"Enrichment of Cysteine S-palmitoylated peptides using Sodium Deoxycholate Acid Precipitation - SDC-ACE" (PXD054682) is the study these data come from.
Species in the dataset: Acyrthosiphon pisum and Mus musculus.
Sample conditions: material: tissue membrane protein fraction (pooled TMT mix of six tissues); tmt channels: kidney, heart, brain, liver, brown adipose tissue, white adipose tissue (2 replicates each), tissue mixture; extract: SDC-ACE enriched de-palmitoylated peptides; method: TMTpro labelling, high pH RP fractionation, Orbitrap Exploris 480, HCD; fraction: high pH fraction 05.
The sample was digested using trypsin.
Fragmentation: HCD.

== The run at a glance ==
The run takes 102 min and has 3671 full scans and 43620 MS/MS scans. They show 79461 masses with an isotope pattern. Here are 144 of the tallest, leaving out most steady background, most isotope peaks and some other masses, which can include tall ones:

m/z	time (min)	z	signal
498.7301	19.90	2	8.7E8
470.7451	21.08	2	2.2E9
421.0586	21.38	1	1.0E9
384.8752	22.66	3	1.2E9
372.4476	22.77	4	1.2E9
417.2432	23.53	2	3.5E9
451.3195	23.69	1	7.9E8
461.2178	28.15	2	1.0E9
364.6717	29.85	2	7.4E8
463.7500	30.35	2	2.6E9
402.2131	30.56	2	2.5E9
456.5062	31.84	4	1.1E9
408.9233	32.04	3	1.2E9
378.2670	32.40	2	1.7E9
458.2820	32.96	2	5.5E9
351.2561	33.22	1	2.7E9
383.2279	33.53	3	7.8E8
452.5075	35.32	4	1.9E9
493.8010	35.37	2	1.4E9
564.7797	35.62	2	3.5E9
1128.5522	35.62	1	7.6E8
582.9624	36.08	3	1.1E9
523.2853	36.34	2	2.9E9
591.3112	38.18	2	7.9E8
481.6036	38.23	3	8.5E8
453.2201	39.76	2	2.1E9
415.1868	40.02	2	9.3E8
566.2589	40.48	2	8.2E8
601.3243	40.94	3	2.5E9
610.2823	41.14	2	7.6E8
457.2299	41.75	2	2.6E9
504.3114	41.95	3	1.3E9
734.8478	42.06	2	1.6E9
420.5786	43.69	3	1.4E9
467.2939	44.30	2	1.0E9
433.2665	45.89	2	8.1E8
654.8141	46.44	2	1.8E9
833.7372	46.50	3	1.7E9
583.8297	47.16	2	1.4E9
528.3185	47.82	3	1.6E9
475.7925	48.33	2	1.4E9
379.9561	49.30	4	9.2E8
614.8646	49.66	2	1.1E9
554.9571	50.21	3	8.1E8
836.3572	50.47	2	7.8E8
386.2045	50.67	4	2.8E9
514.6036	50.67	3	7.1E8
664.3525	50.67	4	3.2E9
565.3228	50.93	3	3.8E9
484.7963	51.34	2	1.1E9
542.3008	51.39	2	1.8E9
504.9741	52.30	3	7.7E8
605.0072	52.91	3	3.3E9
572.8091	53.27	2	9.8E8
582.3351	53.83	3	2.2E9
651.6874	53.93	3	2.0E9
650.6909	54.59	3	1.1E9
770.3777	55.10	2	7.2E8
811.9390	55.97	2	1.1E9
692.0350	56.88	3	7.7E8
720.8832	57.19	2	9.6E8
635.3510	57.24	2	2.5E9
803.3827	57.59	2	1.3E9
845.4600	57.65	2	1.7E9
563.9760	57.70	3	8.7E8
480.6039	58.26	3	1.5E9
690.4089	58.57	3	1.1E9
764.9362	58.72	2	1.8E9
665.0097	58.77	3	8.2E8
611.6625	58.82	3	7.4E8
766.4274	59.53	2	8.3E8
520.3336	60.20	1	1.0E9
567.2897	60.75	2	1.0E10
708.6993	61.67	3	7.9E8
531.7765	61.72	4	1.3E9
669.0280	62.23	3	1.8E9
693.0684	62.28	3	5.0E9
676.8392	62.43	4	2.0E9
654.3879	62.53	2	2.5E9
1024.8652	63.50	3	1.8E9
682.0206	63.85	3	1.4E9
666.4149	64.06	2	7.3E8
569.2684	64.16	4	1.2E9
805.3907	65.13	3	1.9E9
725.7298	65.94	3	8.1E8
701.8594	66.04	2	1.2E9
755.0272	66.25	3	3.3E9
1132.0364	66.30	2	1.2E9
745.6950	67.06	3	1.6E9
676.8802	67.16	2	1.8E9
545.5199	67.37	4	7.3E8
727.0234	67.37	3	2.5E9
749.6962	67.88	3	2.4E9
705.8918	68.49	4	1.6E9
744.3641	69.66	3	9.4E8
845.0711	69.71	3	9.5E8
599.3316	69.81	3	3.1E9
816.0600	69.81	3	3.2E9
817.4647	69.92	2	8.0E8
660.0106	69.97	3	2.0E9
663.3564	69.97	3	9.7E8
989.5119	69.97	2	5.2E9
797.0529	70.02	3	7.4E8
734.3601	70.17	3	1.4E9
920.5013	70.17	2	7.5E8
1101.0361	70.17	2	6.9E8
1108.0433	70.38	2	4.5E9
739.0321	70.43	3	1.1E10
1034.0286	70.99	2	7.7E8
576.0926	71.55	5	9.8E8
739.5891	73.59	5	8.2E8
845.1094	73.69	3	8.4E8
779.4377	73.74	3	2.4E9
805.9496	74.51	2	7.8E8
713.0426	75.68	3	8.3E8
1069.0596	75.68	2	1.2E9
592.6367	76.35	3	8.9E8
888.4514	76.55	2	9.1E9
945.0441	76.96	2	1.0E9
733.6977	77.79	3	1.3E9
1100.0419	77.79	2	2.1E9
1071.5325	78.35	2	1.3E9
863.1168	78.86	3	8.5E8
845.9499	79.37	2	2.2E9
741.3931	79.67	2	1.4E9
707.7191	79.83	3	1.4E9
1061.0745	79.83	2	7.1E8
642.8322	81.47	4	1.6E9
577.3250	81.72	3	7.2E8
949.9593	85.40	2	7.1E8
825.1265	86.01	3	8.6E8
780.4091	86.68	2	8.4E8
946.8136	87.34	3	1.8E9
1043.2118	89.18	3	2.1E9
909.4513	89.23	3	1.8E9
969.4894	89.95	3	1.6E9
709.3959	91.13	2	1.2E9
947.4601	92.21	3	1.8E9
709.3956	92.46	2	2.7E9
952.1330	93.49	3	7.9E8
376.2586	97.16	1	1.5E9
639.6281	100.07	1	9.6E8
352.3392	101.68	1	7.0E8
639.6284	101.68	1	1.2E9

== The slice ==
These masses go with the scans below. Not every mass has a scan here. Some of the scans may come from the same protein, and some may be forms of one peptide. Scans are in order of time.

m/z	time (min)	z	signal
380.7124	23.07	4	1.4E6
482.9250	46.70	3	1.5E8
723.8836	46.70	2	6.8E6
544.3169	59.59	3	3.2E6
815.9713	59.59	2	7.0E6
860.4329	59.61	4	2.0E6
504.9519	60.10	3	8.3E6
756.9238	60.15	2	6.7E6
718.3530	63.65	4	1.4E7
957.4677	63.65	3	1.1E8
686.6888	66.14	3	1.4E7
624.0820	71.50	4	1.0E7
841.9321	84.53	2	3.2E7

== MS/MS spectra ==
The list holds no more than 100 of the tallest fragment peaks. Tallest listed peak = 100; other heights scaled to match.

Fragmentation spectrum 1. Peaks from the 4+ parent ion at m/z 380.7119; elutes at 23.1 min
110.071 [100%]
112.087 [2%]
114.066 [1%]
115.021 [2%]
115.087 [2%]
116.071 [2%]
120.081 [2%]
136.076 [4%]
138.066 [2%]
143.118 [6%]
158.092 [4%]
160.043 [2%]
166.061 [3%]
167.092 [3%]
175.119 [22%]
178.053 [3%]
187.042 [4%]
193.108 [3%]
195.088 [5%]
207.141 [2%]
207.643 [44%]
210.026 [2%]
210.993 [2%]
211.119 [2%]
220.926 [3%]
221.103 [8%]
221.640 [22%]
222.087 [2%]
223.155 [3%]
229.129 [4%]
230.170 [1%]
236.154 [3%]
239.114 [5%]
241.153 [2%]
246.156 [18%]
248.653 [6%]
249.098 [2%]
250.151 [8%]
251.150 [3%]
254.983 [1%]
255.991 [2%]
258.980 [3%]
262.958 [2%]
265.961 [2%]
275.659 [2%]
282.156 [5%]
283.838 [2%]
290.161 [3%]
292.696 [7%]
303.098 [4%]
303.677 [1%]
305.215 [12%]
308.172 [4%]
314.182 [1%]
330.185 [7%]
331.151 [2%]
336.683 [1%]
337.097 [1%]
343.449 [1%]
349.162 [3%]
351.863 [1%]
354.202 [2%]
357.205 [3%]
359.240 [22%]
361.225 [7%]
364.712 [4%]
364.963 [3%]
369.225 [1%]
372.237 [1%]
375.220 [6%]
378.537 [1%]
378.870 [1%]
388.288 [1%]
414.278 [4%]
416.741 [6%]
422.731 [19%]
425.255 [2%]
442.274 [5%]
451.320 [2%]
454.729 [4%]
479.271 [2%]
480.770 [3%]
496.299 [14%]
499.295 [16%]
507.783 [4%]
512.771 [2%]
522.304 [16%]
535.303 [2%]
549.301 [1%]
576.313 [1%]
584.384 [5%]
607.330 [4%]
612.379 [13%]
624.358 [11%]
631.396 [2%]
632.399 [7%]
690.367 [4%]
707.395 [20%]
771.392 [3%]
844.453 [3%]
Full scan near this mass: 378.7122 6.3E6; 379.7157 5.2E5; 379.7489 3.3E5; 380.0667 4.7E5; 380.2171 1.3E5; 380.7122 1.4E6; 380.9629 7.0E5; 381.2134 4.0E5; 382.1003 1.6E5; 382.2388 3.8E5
Candidate: [TMTpro]-HGIHM[Oxidation]QHIAR 99%
From: Low molecular weight phosphotyrosine protein phosphatase (Acp1, Q9D358)
Matched peaks: 175.119 = y_1; 246.156 = y_2; 359.240 = y_3; 496.299 = y_4; 248.653 = y_4(2+); 624.358 = y_5; 771.392 = y_6; 454.729 = y_7(2+); 442.274 = b_1; 221.640 = b_1(2+); 499.295 = b_2; 250.151 = b_2(2+); 612.379 = b_3; 375.220 = b_4(2+); 512.771 = b_6(2+); 158.092 = y_1-NH3; 229.129 = y_2-NH3; 479.271 = y_4-NH3; 607.330 = y_5-NH3; 707.395 = y_6-CH4SO; 844.453 = y_7-CH4SO; 422.731 = y_7-CH4SO(2+); 414.278 = a_1; 584.384 = a_3; 364.712 = precursor-CH4SO(4+); 223.155 = internal-IH-CO; 251.150 = internal-IH; 308.172 = internal-GIH; 110.071 = immonium H; 112.087 = immonium R-NH3; 305.215 = intact tag; 364.963 = precursor-CH4SO(4+) iso1

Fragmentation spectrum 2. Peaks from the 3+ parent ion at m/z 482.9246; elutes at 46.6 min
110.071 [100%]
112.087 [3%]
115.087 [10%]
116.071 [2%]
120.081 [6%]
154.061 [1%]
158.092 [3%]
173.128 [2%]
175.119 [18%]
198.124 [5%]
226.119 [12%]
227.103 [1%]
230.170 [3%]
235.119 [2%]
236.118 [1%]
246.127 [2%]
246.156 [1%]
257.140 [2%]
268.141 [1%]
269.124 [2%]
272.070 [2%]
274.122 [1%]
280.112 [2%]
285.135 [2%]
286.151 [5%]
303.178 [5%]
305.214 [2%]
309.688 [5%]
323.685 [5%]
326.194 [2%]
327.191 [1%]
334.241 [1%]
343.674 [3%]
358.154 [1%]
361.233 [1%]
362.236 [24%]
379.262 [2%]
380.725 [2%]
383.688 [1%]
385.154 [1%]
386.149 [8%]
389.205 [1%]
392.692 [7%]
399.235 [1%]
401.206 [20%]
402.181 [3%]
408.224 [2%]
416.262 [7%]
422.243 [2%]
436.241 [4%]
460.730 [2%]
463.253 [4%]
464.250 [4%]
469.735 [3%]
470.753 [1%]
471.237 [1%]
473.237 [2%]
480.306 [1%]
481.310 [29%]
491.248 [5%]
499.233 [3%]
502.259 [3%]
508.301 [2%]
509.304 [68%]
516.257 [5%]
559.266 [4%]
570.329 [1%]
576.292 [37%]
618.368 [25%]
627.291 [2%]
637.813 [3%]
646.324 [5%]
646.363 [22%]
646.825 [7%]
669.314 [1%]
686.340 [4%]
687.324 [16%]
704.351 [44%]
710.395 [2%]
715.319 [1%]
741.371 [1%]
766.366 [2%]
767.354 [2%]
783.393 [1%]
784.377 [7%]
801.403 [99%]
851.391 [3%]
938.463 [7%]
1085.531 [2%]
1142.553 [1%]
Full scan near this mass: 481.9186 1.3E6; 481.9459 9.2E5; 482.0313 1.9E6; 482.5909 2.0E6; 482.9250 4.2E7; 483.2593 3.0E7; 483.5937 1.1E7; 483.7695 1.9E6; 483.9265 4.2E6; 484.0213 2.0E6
Candidate: [TMTpro]-GFHPQC[Carbamidomethyl]LQR 99%
From: Solute carrier organic anion transporter family member 4C1 (Slco4c1, Q8BGD4)
Matched peaks: 175.119 = y_1; 303.178 = y_2; 416.262 = y_3; 576.292 = y_4; 704.351 = y_5; 801.403 = y_6; 401.206 = y_6(2+); 938.463 = y_7; 469.735 = y_7(2+); 1085.531 = y_8; 362.236 = b_1; 509.304 = b_2; 646.363 = b_3; 323.685 = b_3(2+); 436.241 = b_5(2+); 516.257 = b_6(2+); 158.092 = y_1-NH3; 286.151 = y_2-NH3; 399.235 = y_3-NH3; 559.266 = y_4-NH3; 687.324 = y_5-NH3; 784.377 = y_6-NH3; 392.692 = y_6-NH3(2+); 334.241 = a_1; 481.310 = a_2; 618.368 = a_3; 198.124 = internal-PQ-CO; 226.119 = internal-PQ; 235.119 = internal-HP; 246.127 = internal-C[Carbamidomethyl]L-CO; 257.140 = internal-FH-CO; 274.122 = internal-C[Carbamidomethyl]L; 285.135 = internal-FH; 386.149 = internal-PQC[Carbamidomethyl]; 402.181 = internal-QC[Carbamidomethyl]L; 499.233 = internal-PQC[Carbamidomethyl]L; 627.291 = internal-PQC[Carbamidomethyl]LQ; 110.071 = immonium H; 112.087 = immonium R-NH3; 120.081 = immonium F; 305.214 = intact tag

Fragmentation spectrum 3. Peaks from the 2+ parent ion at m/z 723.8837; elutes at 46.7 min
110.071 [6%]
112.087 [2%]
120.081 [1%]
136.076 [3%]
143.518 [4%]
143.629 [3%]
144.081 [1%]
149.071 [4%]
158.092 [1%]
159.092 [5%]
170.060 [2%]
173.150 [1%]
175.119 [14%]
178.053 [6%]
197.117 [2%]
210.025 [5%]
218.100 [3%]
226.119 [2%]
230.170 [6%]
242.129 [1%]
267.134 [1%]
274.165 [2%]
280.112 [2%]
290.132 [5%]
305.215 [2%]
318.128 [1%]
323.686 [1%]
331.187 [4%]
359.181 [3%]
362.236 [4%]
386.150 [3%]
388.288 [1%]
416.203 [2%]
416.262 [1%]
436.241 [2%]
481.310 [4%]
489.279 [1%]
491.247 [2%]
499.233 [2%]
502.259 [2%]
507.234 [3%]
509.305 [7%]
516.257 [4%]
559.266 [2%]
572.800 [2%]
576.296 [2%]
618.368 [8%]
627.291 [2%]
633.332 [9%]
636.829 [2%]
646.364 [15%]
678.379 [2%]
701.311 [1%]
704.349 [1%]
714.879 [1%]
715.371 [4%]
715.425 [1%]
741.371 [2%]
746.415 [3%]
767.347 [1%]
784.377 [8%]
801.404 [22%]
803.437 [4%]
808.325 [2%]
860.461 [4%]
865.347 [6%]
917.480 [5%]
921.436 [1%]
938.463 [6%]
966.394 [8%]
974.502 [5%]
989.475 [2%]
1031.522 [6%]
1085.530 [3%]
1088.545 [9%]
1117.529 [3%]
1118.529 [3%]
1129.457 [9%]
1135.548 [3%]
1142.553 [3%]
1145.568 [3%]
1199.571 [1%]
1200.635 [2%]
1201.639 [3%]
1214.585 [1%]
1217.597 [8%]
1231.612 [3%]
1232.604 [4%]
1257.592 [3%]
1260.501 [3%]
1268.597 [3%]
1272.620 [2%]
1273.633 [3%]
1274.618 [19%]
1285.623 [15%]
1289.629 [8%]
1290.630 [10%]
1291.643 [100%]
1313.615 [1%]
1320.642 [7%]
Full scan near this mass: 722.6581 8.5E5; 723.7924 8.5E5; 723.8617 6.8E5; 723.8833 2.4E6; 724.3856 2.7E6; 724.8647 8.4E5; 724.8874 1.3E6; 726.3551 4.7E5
Same neutral mass as scan 2, in a different charge state and at about the same time. Recurring here: that scan's b_6(2+), y_1, y_3, y_4, y_5, y_6, y_7 and y_8.
Candidate: [TMTpro]-GFHPQC[Carbamidomethyl]LQR 99%
From: Solute carrier organic anion transporter family member 4C1 (Slco4c1, Q8BGD4)
Matched peaks: 175.119 = y_1; 416.262 = y_3; 576.296 = y_4; 704.349 = y_5; 801.404 = y_6; 938.463 = y_7; 1085.530 = y_8; 362.236 = b_1; 509.305 = b_2; 646.364 = b_3; 436.241 = b_5(2+); 516.257 = b_6(2+); 572.800 = b_7(2+); 636.829 = b_8(2+); 158.092 = y_1-NH3; 559.266 = y_4-NH3; 784.377 = y_6-NH3; 921.436 = y_7-NH3; 481.310 = a_2; 618.368 = a_3; 714.879 = precursor-H2O(2+); 715.371 = precursor-NH3(2+); 386.150 = internal-PQC[Carbamidomethyl]; 499.233 = internal-PQC[Carbamidomethyl]L; 627.291 = internal-PQC[Carbamidomethyl]LQ; 110.071 = immonium H; 112.087 = immonium R-NH3; 120.081 = immonium F; 305.215 = intact tag

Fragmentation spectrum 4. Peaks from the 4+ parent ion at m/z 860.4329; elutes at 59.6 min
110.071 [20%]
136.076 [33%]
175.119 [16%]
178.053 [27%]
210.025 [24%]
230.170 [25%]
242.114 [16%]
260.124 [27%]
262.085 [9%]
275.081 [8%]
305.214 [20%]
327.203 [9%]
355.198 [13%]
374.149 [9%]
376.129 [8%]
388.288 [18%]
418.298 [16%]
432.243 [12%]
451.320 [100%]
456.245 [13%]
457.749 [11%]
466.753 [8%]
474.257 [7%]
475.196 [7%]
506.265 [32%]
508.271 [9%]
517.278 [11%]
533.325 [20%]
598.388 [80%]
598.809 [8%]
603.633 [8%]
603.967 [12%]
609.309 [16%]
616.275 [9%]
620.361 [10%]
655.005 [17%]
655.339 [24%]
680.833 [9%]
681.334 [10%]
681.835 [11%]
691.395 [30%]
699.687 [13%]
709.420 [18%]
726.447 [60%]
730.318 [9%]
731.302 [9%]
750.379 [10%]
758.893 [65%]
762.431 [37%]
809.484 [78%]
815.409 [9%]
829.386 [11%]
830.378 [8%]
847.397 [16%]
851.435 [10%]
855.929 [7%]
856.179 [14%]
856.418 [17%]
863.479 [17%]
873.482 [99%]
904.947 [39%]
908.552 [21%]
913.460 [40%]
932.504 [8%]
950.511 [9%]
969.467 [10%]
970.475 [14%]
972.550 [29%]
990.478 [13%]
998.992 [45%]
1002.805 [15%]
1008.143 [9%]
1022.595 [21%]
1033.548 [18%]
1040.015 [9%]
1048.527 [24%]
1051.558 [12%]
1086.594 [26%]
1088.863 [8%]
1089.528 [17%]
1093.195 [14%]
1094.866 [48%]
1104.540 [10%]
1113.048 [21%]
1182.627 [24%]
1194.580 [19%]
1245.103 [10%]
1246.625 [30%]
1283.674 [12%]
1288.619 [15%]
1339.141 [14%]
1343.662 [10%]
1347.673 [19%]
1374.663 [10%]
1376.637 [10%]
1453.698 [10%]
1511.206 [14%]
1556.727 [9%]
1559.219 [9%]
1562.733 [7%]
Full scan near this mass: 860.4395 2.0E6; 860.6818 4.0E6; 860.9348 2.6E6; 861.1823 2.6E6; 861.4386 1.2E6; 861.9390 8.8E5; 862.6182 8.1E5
Candidate: [TMTpro]-IDSAATSTYEVGNPPDYRGQNC[Carbamidomethyl]MRK[TMTpro] 99%
From: Low molecular weight phosphotyrosine protein phosphatase (Acp1, Q9D358)
Matched peaks: 451.320 = y_1; 758.893 = y_9(2+); 506.265 = y_9(3+); 913.460 = y_12(2+); 609.309 = y_12(3+); 970.475 = y_13(2+); 998.992 = y_14(2+); 1048.527 = y_15(2+); 1113.048 = y_16(2+); 1194.580 = y_17(2+); 1245.103 = y_18(2+); 1288.619 = y_19(2+); 1339.141 = y_20(2+); 1374.663 = y_21(2+); 1453.698 = y_23(2+); 969.467 = y_23(3+); 1511.206 = y_24(2+); 418.298 = b_1; 533.325 = b_2; 620.361 = b_3; 691.395 = b_4; 762.431 = b_5; 863.479 = b_6; 950.511 = b_7; 1051.558 = b_8; 1343.662 = b_10; 750.379 = y_9-NH3(2+); 856.418 = y_11-NH3(2+); 904.947 = y_12-NH3(2+); 990.478 = y_14-NH3(2+); 1040.015 = y_15-NH3(2+); 1104.540 = y_16-NH3(2+); 932.504 = b_7-H2O; 1033.548 = b_8-H2O; 855.929 = precursor-H2O(4+); 856.179 = precursor-NH3(4+); 242.114 = internal-ATS-H2O; 260.124 = internal-ATS; 275.081 = internal-NC[Carbamidomethyl]; 136.076 = immonium Y; 305.214 = intact tag

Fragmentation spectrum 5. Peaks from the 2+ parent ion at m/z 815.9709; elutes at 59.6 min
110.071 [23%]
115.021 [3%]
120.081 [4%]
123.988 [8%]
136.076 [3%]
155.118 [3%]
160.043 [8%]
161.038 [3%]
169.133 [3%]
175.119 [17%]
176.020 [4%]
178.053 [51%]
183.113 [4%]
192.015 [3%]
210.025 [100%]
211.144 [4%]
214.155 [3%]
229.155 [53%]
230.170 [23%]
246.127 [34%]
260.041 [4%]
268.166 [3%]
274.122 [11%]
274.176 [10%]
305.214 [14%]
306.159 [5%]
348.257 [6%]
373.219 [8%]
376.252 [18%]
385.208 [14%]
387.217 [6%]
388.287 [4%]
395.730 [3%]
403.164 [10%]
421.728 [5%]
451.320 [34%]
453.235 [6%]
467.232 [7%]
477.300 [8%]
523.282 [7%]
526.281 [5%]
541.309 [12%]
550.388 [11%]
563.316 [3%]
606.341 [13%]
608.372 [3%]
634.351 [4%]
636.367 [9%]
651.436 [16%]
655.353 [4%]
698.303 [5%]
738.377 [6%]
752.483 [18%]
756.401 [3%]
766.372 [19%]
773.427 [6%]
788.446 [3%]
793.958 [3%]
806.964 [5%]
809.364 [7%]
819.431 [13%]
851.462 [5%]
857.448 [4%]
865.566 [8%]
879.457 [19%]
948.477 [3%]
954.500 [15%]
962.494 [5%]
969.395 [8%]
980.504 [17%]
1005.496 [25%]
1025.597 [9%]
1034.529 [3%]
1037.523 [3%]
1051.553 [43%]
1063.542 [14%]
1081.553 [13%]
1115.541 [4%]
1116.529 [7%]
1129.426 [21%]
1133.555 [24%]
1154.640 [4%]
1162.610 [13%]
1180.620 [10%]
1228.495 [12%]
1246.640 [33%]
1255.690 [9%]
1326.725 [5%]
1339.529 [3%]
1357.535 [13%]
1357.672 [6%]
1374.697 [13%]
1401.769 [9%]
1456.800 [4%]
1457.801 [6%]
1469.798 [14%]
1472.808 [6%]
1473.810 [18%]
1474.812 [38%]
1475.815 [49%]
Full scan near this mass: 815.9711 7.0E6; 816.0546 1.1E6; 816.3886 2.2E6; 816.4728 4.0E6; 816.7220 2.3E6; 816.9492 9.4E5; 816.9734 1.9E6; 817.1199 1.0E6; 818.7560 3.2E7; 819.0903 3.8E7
Candidate: [TMTpro]-ATEC[Carbamidomethyl]LTTVK[TMTpro] 99%
From: DNA excision repair protein ERCC-1 (Ercc1, P07903)
Matched peaks: 451.320 = y_1; 550.388 = y_2; 651.436 = y_3; 752.483 = y_4; 865.566 = y_5; 1025.597 = y_6; 1154.640 = y_7; 1255.690 = y_8; 376.252 = b_1; 477.300 = b_2; 606.341 = b_3; 766.372 = b_4; 879.457 = b_5; 980.504 = b_6; 1081.553 = b_7; 1180.620 = b_8; 962.494 = b_6-H2O; 1063.542 = b_7-H2O; 1162.610 = b_8-H2O; 348.257 = a_1; 738.377 = a_4; 851.462 = a_5; 806.964 = precursor-H2O(2+); 403.164 = internal-EC[Carbamidomethyl]L; 305.214 = intact tag

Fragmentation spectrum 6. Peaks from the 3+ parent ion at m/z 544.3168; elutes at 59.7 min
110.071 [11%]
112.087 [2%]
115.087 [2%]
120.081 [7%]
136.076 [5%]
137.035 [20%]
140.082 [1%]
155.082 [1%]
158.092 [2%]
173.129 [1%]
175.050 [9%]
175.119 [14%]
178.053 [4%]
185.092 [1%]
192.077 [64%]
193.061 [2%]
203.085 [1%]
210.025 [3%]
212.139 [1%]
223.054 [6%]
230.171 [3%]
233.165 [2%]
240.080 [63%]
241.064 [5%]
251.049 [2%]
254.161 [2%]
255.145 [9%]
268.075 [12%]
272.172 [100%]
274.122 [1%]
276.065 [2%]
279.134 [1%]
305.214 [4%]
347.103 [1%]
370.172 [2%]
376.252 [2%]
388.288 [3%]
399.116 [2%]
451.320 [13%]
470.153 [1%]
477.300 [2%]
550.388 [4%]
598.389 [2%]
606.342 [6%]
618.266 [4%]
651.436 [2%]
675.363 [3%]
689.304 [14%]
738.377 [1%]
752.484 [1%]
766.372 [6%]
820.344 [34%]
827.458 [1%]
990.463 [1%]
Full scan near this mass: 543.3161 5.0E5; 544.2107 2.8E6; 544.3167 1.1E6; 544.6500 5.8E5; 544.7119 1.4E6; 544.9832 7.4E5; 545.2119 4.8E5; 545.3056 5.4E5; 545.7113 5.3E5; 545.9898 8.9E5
The same neutral mass as scan 5, in a different charge state and at about the same time. The peaks in common include that scan's b_1, b_2, b_3, b_4, y_1, y_2, y_3 and y_4.
Candidate: [TMTpro]-ATEC[Carbamidomethyl]LTTVK[TMTpro] 90%
From: DNA excision repair protein ERCC-1 (Ercc1, P07903)
Matched peaks: 451.320 = y_1; 550.388 = y_2; 651.436 = y_3; 752.484 = y_4; 376.252 = b_1; 477.300 = b_2; 606.342 = b_3; 766.372 = b_4; 738.377 = a_4; 305.214 = intact tag

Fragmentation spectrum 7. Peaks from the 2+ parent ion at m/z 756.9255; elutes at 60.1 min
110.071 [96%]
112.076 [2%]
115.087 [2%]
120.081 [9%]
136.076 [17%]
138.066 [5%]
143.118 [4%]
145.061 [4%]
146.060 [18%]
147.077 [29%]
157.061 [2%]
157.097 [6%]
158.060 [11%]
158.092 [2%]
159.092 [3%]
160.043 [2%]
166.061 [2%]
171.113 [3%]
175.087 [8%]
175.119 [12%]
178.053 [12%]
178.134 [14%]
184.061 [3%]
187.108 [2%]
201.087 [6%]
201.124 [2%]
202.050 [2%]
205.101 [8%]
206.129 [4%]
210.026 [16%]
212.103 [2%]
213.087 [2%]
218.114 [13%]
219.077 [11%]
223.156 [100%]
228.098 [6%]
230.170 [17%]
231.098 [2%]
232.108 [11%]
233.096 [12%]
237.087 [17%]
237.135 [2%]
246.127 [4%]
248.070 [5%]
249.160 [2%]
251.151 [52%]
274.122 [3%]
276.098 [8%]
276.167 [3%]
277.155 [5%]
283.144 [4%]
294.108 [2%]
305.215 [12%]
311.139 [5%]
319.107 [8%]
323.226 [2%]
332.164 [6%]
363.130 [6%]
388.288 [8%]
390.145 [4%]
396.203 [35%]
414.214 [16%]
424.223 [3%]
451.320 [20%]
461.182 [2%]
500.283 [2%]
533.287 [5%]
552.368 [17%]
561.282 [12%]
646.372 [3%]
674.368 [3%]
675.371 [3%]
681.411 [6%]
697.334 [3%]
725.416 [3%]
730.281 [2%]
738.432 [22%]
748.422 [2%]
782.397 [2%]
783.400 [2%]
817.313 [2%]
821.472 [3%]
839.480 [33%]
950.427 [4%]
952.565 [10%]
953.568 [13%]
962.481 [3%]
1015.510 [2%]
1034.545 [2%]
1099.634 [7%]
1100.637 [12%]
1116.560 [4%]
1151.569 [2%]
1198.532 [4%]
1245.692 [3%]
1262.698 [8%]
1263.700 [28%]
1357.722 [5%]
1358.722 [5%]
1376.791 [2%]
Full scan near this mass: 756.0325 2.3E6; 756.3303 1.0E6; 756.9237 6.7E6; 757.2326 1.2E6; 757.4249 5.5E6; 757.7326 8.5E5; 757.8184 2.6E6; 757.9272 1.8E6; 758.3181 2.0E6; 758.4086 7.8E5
Candidate: HIYFITGETK[TMTpro] 99%
From: Heat shock protein HSP 90-alpha (Hsp90aa1, P07901)
Matched peaks: 451.320 = y_1; 552.368 = y_2; 681.411 = y_3; 738.432 = y_4; 839.480 = y_5; 952.565 = y_6; 1099.634 = y_7; 1262.698 = y_8; 251.151 = b_2; 414.214 = b_3; 561.282 = b_4; 674.368 = b_5; 821.472 = y_5-H2O; 396.203 = b_3-H2O; 223.156 = a_2; 533.287 = a_4; 646.372 = a_5; 213.087 = internal-ET-H2O; 231.098 = internal-ET; 249.160 = internal-IY-CO; 277.155 = internal-IY; 283.144 = internal-YF-CO; 311.139 = internal-YF; 424.223 = internal-IYF; 110.071 = immonium H; 120.081 = immonium F; 136.076 = immonium Y; 305.215 = intact tag

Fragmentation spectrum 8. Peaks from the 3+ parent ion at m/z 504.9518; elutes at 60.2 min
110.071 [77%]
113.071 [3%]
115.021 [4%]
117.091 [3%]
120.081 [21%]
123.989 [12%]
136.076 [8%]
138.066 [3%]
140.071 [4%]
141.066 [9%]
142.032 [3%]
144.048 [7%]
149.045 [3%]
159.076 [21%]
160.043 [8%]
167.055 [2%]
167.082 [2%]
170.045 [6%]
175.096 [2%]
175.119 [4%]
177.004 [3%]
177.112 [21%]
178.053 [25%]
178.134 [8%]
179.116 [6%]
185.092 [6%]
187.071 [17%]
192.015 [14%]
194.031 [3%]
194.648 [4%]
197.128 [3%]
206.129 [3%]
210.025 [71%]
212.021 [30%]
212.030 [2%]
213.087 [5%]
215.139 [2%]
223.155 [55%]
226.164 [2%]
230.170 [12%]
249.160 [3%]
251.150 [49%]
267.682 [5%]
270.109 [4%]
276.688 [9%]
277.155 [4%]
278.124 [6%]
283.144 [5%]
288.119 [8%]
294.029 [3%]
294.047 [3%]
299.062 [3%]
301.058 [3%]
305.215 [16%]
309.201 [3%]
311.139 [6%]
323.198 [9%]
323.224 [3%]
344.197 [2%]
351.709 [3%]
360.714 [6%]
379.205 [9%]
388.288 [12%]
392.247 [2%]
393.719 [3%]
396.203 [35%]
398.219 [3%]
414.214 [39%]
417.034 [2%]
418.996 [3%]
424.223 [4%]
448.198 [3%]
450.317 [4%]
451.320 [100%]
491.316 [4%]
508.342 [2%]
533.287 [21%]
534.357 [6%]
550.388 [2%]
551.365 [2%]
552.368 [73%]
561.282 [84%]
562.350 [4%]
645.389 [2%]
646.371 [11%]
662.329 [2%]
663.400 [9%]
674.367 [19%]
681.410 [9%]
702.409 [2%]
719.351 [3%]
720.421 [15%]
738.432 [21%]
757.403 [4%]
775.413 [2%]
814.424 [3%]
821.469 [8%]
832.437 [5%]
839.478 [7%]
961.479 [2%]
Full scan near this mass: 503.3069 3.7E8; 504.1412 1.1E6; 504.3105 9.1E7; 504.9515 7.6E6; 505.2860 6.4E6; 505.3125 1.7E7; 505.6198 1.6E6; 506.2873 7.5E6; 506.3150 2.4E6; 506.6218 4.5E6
Same neutral mass as scan 7, at another charge and at about the same time. The peaks in common include that scan's b_3, b_4, b_5, y_1, y_2, y_3, y_4 and y_5.
Candidate: HIYFITGETK[TMTpro] 99%
From: Heat shock protein HSP 90-alpha (Hsp90aa1, P07901)
Matched peaks: 451.320 = y_1; 226.164 = y_1(2+); 552.368 = y_2; 276.688 = y_2(2+); 681.410 = y_3; 738.432 = y_4; 839.478 = y_5; 251.150 = b_2; 414.214 = b_3; 561.282 = b_4; 674.367 = b_5; 775.413 = b_6; 832.437 = b_7; 961.479 = b_8; 534.357 = y_2-H2O; 267.682 = y_2-H2O(2+); 663.400 = y_3-H2O; 720.421 = y_4-H2O; 360.714 = y_4-H2O(2+); 821.469 = y_5-H2O; 396.203 = b_3-H2O; 757.403 = b_6-H2O; 379.205 = b_6-H2O(2+); 814.424 = b_7-H2O; 223.155 = a_2; 533.287 = a_4; 646.371 = a_5; 141.066 = internal-TG-H2O; 159.076 = internal-TG; 187.071 = internal-GE; 197.128 = internal-IT-H2O; 215.139 = internal-IT; 249.160 = internal-IY-CO; 270.109 = internal-TGE-H2O; 277.155 = internal-IY; 283.144 = internal-YF-CO; 288.119 = internal-TGE; 311.139 = internal-YF; 424.223 = internal-IYF; 110.071 = immonium H; 120.081 = immonium F; 136.076 = immonium Y; 305.215 = intact tag

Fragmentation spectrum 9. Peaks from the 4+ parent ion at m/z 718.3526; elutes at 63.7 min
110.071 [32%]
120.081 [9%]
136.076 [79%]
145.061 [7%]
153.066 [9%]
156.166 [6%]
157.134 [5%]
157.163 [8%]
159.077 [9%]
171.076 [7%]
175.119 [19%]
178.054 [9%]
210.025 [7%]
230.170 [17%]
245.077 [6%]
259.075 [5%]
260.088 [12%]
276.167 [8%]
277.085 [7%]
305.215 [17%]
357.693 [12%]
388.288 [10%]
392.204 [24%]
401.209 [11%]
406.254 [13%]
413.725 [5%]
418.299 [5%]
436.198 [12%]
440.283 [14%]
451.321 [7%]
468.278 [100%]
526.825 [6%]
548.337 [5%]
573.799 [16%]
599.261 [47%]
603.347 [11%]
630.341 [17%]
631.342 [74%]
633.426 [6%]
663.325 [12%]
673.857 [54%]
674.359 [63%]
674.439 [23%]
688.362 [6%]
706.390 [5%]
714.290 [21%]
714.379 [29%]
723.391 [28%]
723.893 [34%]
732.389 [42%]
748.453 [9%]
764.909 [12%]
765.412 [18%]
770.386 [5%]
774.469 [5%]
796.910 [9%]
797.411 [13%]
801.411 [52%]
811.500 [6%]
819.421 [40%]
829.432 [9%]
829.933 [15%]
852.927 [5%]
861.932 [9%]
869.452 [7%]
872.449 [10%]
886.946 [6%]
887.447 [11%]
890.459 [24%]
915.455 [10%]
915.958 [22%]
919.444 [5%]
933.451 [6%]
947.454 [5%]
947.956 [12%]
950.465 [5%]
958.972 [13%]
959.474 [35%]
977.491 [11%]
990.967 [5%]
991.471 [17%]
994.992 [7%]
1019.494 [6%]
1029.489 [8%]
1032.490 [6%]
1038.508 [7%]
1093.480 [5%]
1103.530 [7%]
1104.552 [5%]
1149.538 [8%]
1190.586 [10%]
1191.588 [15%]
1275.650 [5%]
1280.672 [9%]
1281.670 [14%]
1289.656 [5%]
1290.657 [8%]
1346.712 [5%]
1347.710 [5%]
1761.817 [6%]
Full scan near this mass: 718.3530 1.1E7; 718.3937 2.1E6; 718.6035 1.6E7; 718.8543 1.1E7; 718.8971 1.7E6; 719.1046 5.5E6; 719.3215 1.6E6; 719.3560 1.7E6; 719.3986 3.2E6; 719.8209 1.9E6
Candidate: [TMTpro]-YYTSASGDEM[Oxidation]VSLK[TMTpro]DYC[Carbamidomethyl]TR 99%
From: Heat shock protein HSP 90-alpha (Hsp90aa1, P07901)
Matched peaks: 175.119 = y_1; 276.167 = y_2; 436.198 = y_3; 599.261 = y_4; 714.290 = y_5; 573.799 = y_6(2+); 630.341 = y_7(2+); 1346.712 = y_8; 673.857 = y_8(2+); 723.391 = y_9(2+); 796.910 = y_10(2+); 947.454 = y_13(2+); 990.967 = y_14(2+); 468.278 = b_1; 631.342 = b_2; 732.389 = b_3; 819.421 = b_4; 890.459 = b_5; 977.491 = b_6; 1149.538 = b_8; 764.909 = y_10-CH4SO(2+); 915.455 = y_13-CH4SO(2+); 958.972 = y_14-CH4SO(2+); 714.379 = b_3-H2O; 801.411 = b_4-H2O; 872.449 = b_5-H2O; 959.474 = b_6-H2O; 440.283 = a_1; 603.347 = a_2; 145.061 = internal-SG; 159.077 = internal-SA; 245.077 = internal-DE; 259.075 = internal-EM[Oxidation]-H2O; 260.088 = internal-SGD; 277.085 = internal-EM[Oxidation]; 548.337 = internal-K[TMTpro]D; 633.426 = internal-SLK[TMTpro]; 748.453 = internal-SLK[TMTpro]D; 136.076 = immonium Y; 305.215 = intact tag; 674.359 = y_8(2+) iso1; 723.893 = y_9(2+) iso1; 765.412 = y_10-CH4SO(2+) iso1; 797.411 = y_10(2+) iso1; 915.958 = y_13-CH4SO(2+) iso1; 1347.710 = y_8 iso1

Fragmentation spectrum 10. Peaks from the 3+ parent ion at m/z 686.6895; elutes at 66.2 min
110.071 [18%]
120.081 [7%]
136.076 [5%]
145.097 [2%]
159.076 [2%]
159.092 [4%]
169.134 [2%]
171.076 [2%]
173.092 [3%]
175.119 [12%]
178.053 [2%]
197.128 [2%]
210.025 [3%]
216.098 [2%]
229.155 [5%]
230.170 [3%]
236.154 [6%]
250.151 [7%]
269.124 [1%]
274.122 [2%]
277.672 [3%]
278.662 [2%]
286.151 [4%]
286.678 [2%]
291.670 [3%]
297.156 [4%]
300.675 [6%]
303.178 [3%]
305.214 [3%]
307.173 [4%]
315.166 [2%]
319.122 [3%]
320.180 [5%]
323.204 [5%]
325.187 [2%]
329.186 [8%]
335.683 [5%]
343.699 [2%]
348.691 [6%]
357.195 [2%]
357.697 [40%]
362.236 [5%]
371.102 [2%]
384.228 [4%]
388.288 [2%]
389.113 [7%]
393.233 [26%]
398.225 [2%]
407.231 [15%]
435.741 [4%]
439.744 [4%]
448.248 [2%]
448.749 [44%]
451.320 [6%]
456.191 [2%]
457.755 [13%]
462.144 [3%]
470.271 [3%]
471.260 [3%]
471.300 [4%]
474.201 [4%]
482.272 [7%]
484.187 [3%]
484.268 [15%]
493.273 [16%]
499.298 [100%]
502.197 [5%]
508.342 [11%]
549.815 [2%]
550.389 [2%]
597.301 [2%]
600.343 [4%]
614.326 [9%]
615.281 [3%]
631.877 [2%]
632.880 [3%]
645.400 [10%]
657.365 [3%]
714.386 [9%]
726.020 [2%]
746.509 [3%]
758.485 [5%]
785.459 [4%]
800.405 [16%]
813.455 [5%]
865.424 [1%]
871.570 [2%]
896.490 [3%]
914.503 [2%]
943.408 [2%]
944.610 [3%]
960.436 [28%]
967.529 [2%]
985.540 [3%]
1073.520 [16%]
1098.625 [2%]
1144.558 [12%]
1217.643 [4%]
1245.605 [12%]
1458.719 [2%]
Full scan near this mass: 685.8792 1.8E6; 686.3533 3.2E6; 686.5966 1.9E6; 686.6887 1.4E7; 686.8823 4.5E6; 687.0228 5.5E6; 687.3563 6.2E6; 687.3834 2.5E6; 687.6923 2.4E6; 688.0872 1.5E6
Candidate: [TMTpro]-GHTGGVTALC[Carbamidomethyl]WDPVQR 99%
From: WD repeat and FYVE domain-containing protein 2 (Wdfy2, Q8BUB4)
Matched peaks: 175.119 = y_1; 303.178 = y_2; 614.326 = y_5; 800.405 = y_6; 960.436 = y_7; 1073.520 = y_8; 1144.558 = y_9; 1245.605 = y_10; 1458.719 = y_13; 362.236 = b_1; 499.298 = b_2; 250.151 = b_2(2+); 600.343 = b_3; 300.675 = b_3(2+); 657.365 = b_4; 329.186 = b_4(2+); 714.386 = b_5; 357.697 = b_5(2+); 813.455 = b_6; 407.231 = b_6(2+); 914.503 = b_7; 457.755 = b_7(2+); 985.540 = b_8; 493.273 = b_8(2+); 1098.625 = b_9; 549.815 = b_9(2+); 286.151 = y_2-NH3; 482.272 = y_4-NH3; 597.301 = y_5-NH3; 943.408 = y_7-NH3; 291.670 = b_3-H2O(2+); 320.180 = b_4-H2O(2+); 348.691 = b_5-H2O(2+); 398.225 = b_6-H2O(2+); 896.490 = b_7-H2O; 448.749 = b_7-H2O(2+); 967.529 = b_8-H2O; 484.268 = b_8-H2O(2+); 471.300 = a_2; 785.459 = a_6; 145.097 = internal-TA-CO; 159.076 = internal-TG; 169.134 = internal-PV-CO; 173.092 = internal-TA; 197.128 = internal-PV; 216.098 = internal-TGG; 274.122 = internal-LC[Carbamidomethyl]; 315.166 = internal-TGGV; 325.187 = internal-PVQ; 462.144 = internal-C[Carbamidomethyl]WD; 110.071 = immonium H; 159.092 = immonium W; 305.214 = intact tag

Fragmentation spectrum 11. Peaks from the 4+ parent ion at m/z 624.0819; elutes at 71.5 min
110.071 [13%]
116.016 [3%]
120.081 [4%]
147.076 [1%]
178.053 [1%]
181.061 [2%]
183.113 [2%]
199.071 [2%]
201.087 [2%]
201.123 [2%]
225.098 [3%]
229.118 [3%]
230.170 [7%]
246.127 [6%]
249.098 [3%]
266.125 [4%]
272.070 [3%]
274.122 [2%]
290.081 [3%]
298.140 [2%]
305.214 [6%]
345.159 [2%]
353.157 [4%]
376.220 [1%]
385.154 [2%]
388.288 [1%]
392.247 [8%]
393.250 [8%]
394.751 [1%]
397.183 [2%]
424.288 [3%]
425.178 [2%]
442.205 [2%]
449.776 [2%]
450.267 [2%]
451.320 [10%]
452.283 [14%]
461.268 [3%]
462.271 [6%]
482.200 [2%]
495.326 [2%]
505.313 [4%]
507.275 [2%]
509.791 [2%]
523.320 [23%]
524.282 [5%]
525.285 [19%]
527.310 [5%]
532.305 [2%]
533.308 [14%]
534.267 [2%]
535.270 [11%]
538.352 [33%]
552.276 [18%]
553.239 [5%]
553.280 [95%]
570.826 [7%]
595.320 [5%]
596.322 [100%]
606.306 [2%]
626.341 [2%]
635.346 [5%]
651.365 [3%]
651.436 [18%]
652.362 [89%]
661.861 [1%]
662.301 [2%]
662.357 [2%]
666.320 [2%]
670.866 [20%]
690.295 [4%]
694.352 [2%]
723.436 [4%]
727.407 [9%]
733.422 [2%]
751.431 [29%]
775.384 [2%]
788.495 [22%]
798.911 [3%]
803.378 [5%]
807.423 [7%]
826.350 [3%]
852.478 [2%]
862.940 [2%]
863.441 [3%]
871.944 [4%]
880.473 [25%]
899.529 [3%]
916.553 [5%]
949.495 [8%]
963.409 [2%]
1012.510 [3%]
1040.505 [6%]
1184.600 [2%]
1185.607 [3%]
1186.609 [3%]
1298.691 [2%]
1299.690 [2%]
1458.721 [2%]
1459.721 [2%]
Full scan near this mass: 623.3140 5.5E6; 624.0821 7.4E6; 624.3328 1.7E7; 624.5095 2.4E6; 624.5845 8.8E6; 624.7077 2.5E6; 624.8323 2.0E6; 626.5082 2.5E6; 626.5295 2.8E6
Candidate: [TMTpro]-FAEVEC[Carbamidomethyl]LAESHQHLSK[TMTpro] 99%
From: Chromodomain-helicase-DNA-binding protein 4 (Chd4, Q6PDQ2)
Matched peaks: 451.320 = y_1; 538.352 = y_2; 651.436 = y_3; 788.495 = y_4; 394.751 = y_4(2+); 916.553 = y_5; 527.310 = y_6(2+); 570.826 = y_7(2+); 635.346 = y_8(2+); 670.866 = y_9(2+); 727.407 = y_10(2+); 807.423 = y_11(2+); 871.944 = y_12(2+); 452.283 = b_1; 523.320 = b_2; 652.362 = b_3; 751.431 = b_4; 880.473 = b_5; 1040.505 = b_6; 899.529 = y_5-NH3; 449.776 = y_5-H2O(2+); 450.267 = y_5-NH3(2+); 626.341 = y_8-H2O(2+); 661.861 = y_9-H2O(2+); 662.357 = y_9-NH3(2+); 798.911 = y_11-NH3(2+); 862.940 = y_12-H2O(2+); 1012.510 = y_15-H2O(2+); 505.313 = b_2-H2O; 733.422 = b_4-H2O; 424.288 = a_1; 495.326 = a_2; 723.436 = a_4; 852.478 = a_5; 183.113 = internal-LS-H2O; 201.087 = internal-AE; 201.123 = internal-LS; 225.098 = internal-SH; 229.118 = internal-EV; 246.127 = internal-C[Carbamidomethyl]L-CO; 266.125 = internal-HQ; 272.070 = internal-EC[Carbamidomethyl]-H2O; 274.122 = internal-C[Carbamidomethyl]L; 290.081 = internal-EC[Carbamidomethyl]; 345.159 = internal-C[Carbamidomethyl]LA; 353.157 = internal-SHQ; 425.178 = internal-AESH; 482.200 = internal-ESHQ; 110.071 = immonium H; 120.081 = immonium F; 305.214 = intact tag; 863.441 = y_12-H2O(2+) iso1

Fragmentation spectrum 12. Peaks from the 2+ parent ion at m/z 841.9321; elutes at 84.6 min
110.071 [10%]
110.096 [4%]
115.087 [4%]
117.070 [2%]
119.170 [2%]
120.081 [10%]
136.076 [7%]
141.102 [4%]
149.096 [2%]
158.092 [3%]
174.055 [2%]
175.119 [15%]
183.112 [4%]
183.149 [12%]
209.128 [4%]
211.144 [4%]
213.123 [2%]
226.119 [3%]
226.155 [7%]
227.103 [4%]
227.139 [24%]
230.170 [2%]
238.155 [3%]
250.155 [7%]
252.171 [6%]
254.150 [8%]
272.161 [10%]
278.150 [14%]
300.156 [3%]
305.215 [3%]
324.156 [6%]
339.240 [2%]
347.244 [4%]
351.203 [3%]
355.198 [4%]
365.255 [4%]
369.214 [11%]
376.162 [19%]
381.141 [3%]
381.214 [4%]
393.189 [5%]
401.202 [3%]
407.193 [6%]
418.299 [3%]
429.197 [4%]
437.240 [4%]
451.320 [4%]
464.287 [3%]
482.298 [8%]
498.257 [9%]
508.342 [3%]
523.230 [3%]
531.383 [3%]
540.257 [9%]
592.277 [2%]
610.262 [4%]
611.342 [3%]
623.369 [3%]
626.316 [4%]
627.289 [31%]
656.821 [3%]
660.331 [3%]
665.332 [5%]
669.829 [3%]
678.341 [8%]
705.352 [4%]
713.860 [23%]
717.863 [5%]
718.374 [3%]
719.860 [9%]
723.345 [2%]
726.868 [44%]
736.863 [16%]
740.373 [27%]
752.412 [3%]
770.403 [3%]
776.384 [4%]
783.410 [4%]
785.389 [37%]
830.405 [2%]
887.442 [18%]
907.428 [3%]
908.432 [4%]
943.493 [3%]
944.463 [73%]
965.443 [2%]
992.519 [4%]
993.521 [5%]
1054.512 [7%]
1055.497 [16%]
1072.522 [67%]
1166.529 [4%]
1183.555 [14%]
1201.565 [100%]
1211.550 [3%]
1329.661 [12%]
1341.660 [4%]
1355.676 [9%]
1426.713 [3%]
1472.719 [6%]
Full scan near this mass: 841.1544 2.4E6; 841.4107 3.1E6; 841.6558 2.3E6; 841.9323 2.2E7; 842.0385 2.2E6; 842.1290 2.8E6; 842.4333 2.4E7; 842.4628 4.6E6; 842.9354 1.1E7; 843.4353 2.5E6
Candidate: unassigned

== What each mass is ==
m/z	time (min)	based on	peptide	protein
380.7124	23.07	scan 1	[TMTpro]-HGIHM[Oxidation]QHIAR	Acp1
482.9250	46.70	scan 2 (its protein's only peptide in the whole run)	[TMTpro]-GFHPQC[Carbamidomethyl]LQR	Slco4c1 (rests on one peptide)
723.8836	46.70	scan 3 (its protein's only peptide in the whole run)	[TMTpro]-GFHPQC[Carbamidomethyl]LQR	Slco4c1 (rests on one peptide)
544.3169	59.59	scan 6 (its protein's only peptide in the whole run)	[TMTpro]-ATEC[Carbamidomethyl]LTTVK[TMTpro]	Ercc1 (rests on one peptide)
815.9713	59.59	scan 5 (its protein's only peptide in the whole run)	[TMTpro]-ATEC[Carbamidomethyl]LTTVK[TMTpro]	Ercc1 (rests on one peptide)
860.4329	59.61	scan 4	[TMTpro]-IDSAATSTYEVGNPPDYRGQNC[Carbamidomethyl]MRK[TMTpro]	Acp1
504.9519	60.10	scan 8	HIYFITGETK[TMTpro]	Hsp90aa1
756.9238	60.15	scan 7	HIYFITGETK[TMTpro]	Hsp90aa1
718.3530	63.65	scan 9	[TMTpro]-YYTSASGDEM[Oxidation]VSLK[TMTpro]DYC[Carbamidomethyl]TR	Hsp90aa1
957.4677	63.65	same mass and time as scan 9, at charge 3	[TMTpro]-YYTSASGDEM[Oxidation]VSLK[TMTpro]DYC[Carbamidomethyl]TR	Hsp90aa1
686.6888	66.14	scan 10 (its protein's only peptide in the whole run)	[TMTpro]-GHTGGVTALC[Carbamidomethyl]WDPVQR	Wdfy2 (rests on one peptide)
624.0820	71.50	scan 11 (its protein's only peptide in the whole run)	[TMTpro]-FAEVEC[Carbamidomethyl]LAESHQHLSK[TMTpro]	Chd4 (rests on one peptide)
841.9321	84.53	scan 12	no label	-

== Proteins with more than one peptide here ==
- Scans 1 and 4: 2 peptides of Low molecular weight phosphotyrosine protein phosphatase (Acp1, Q9D358). These scans cover residues 42-76 of its 158 residues.
- Scans 7, 8 and 9: 2 peptides of Heat shock protein HSP 90-alpha (Hsp90aa1, P07901). These scans cover residues 466-484 and 491-500 of its 733 residues.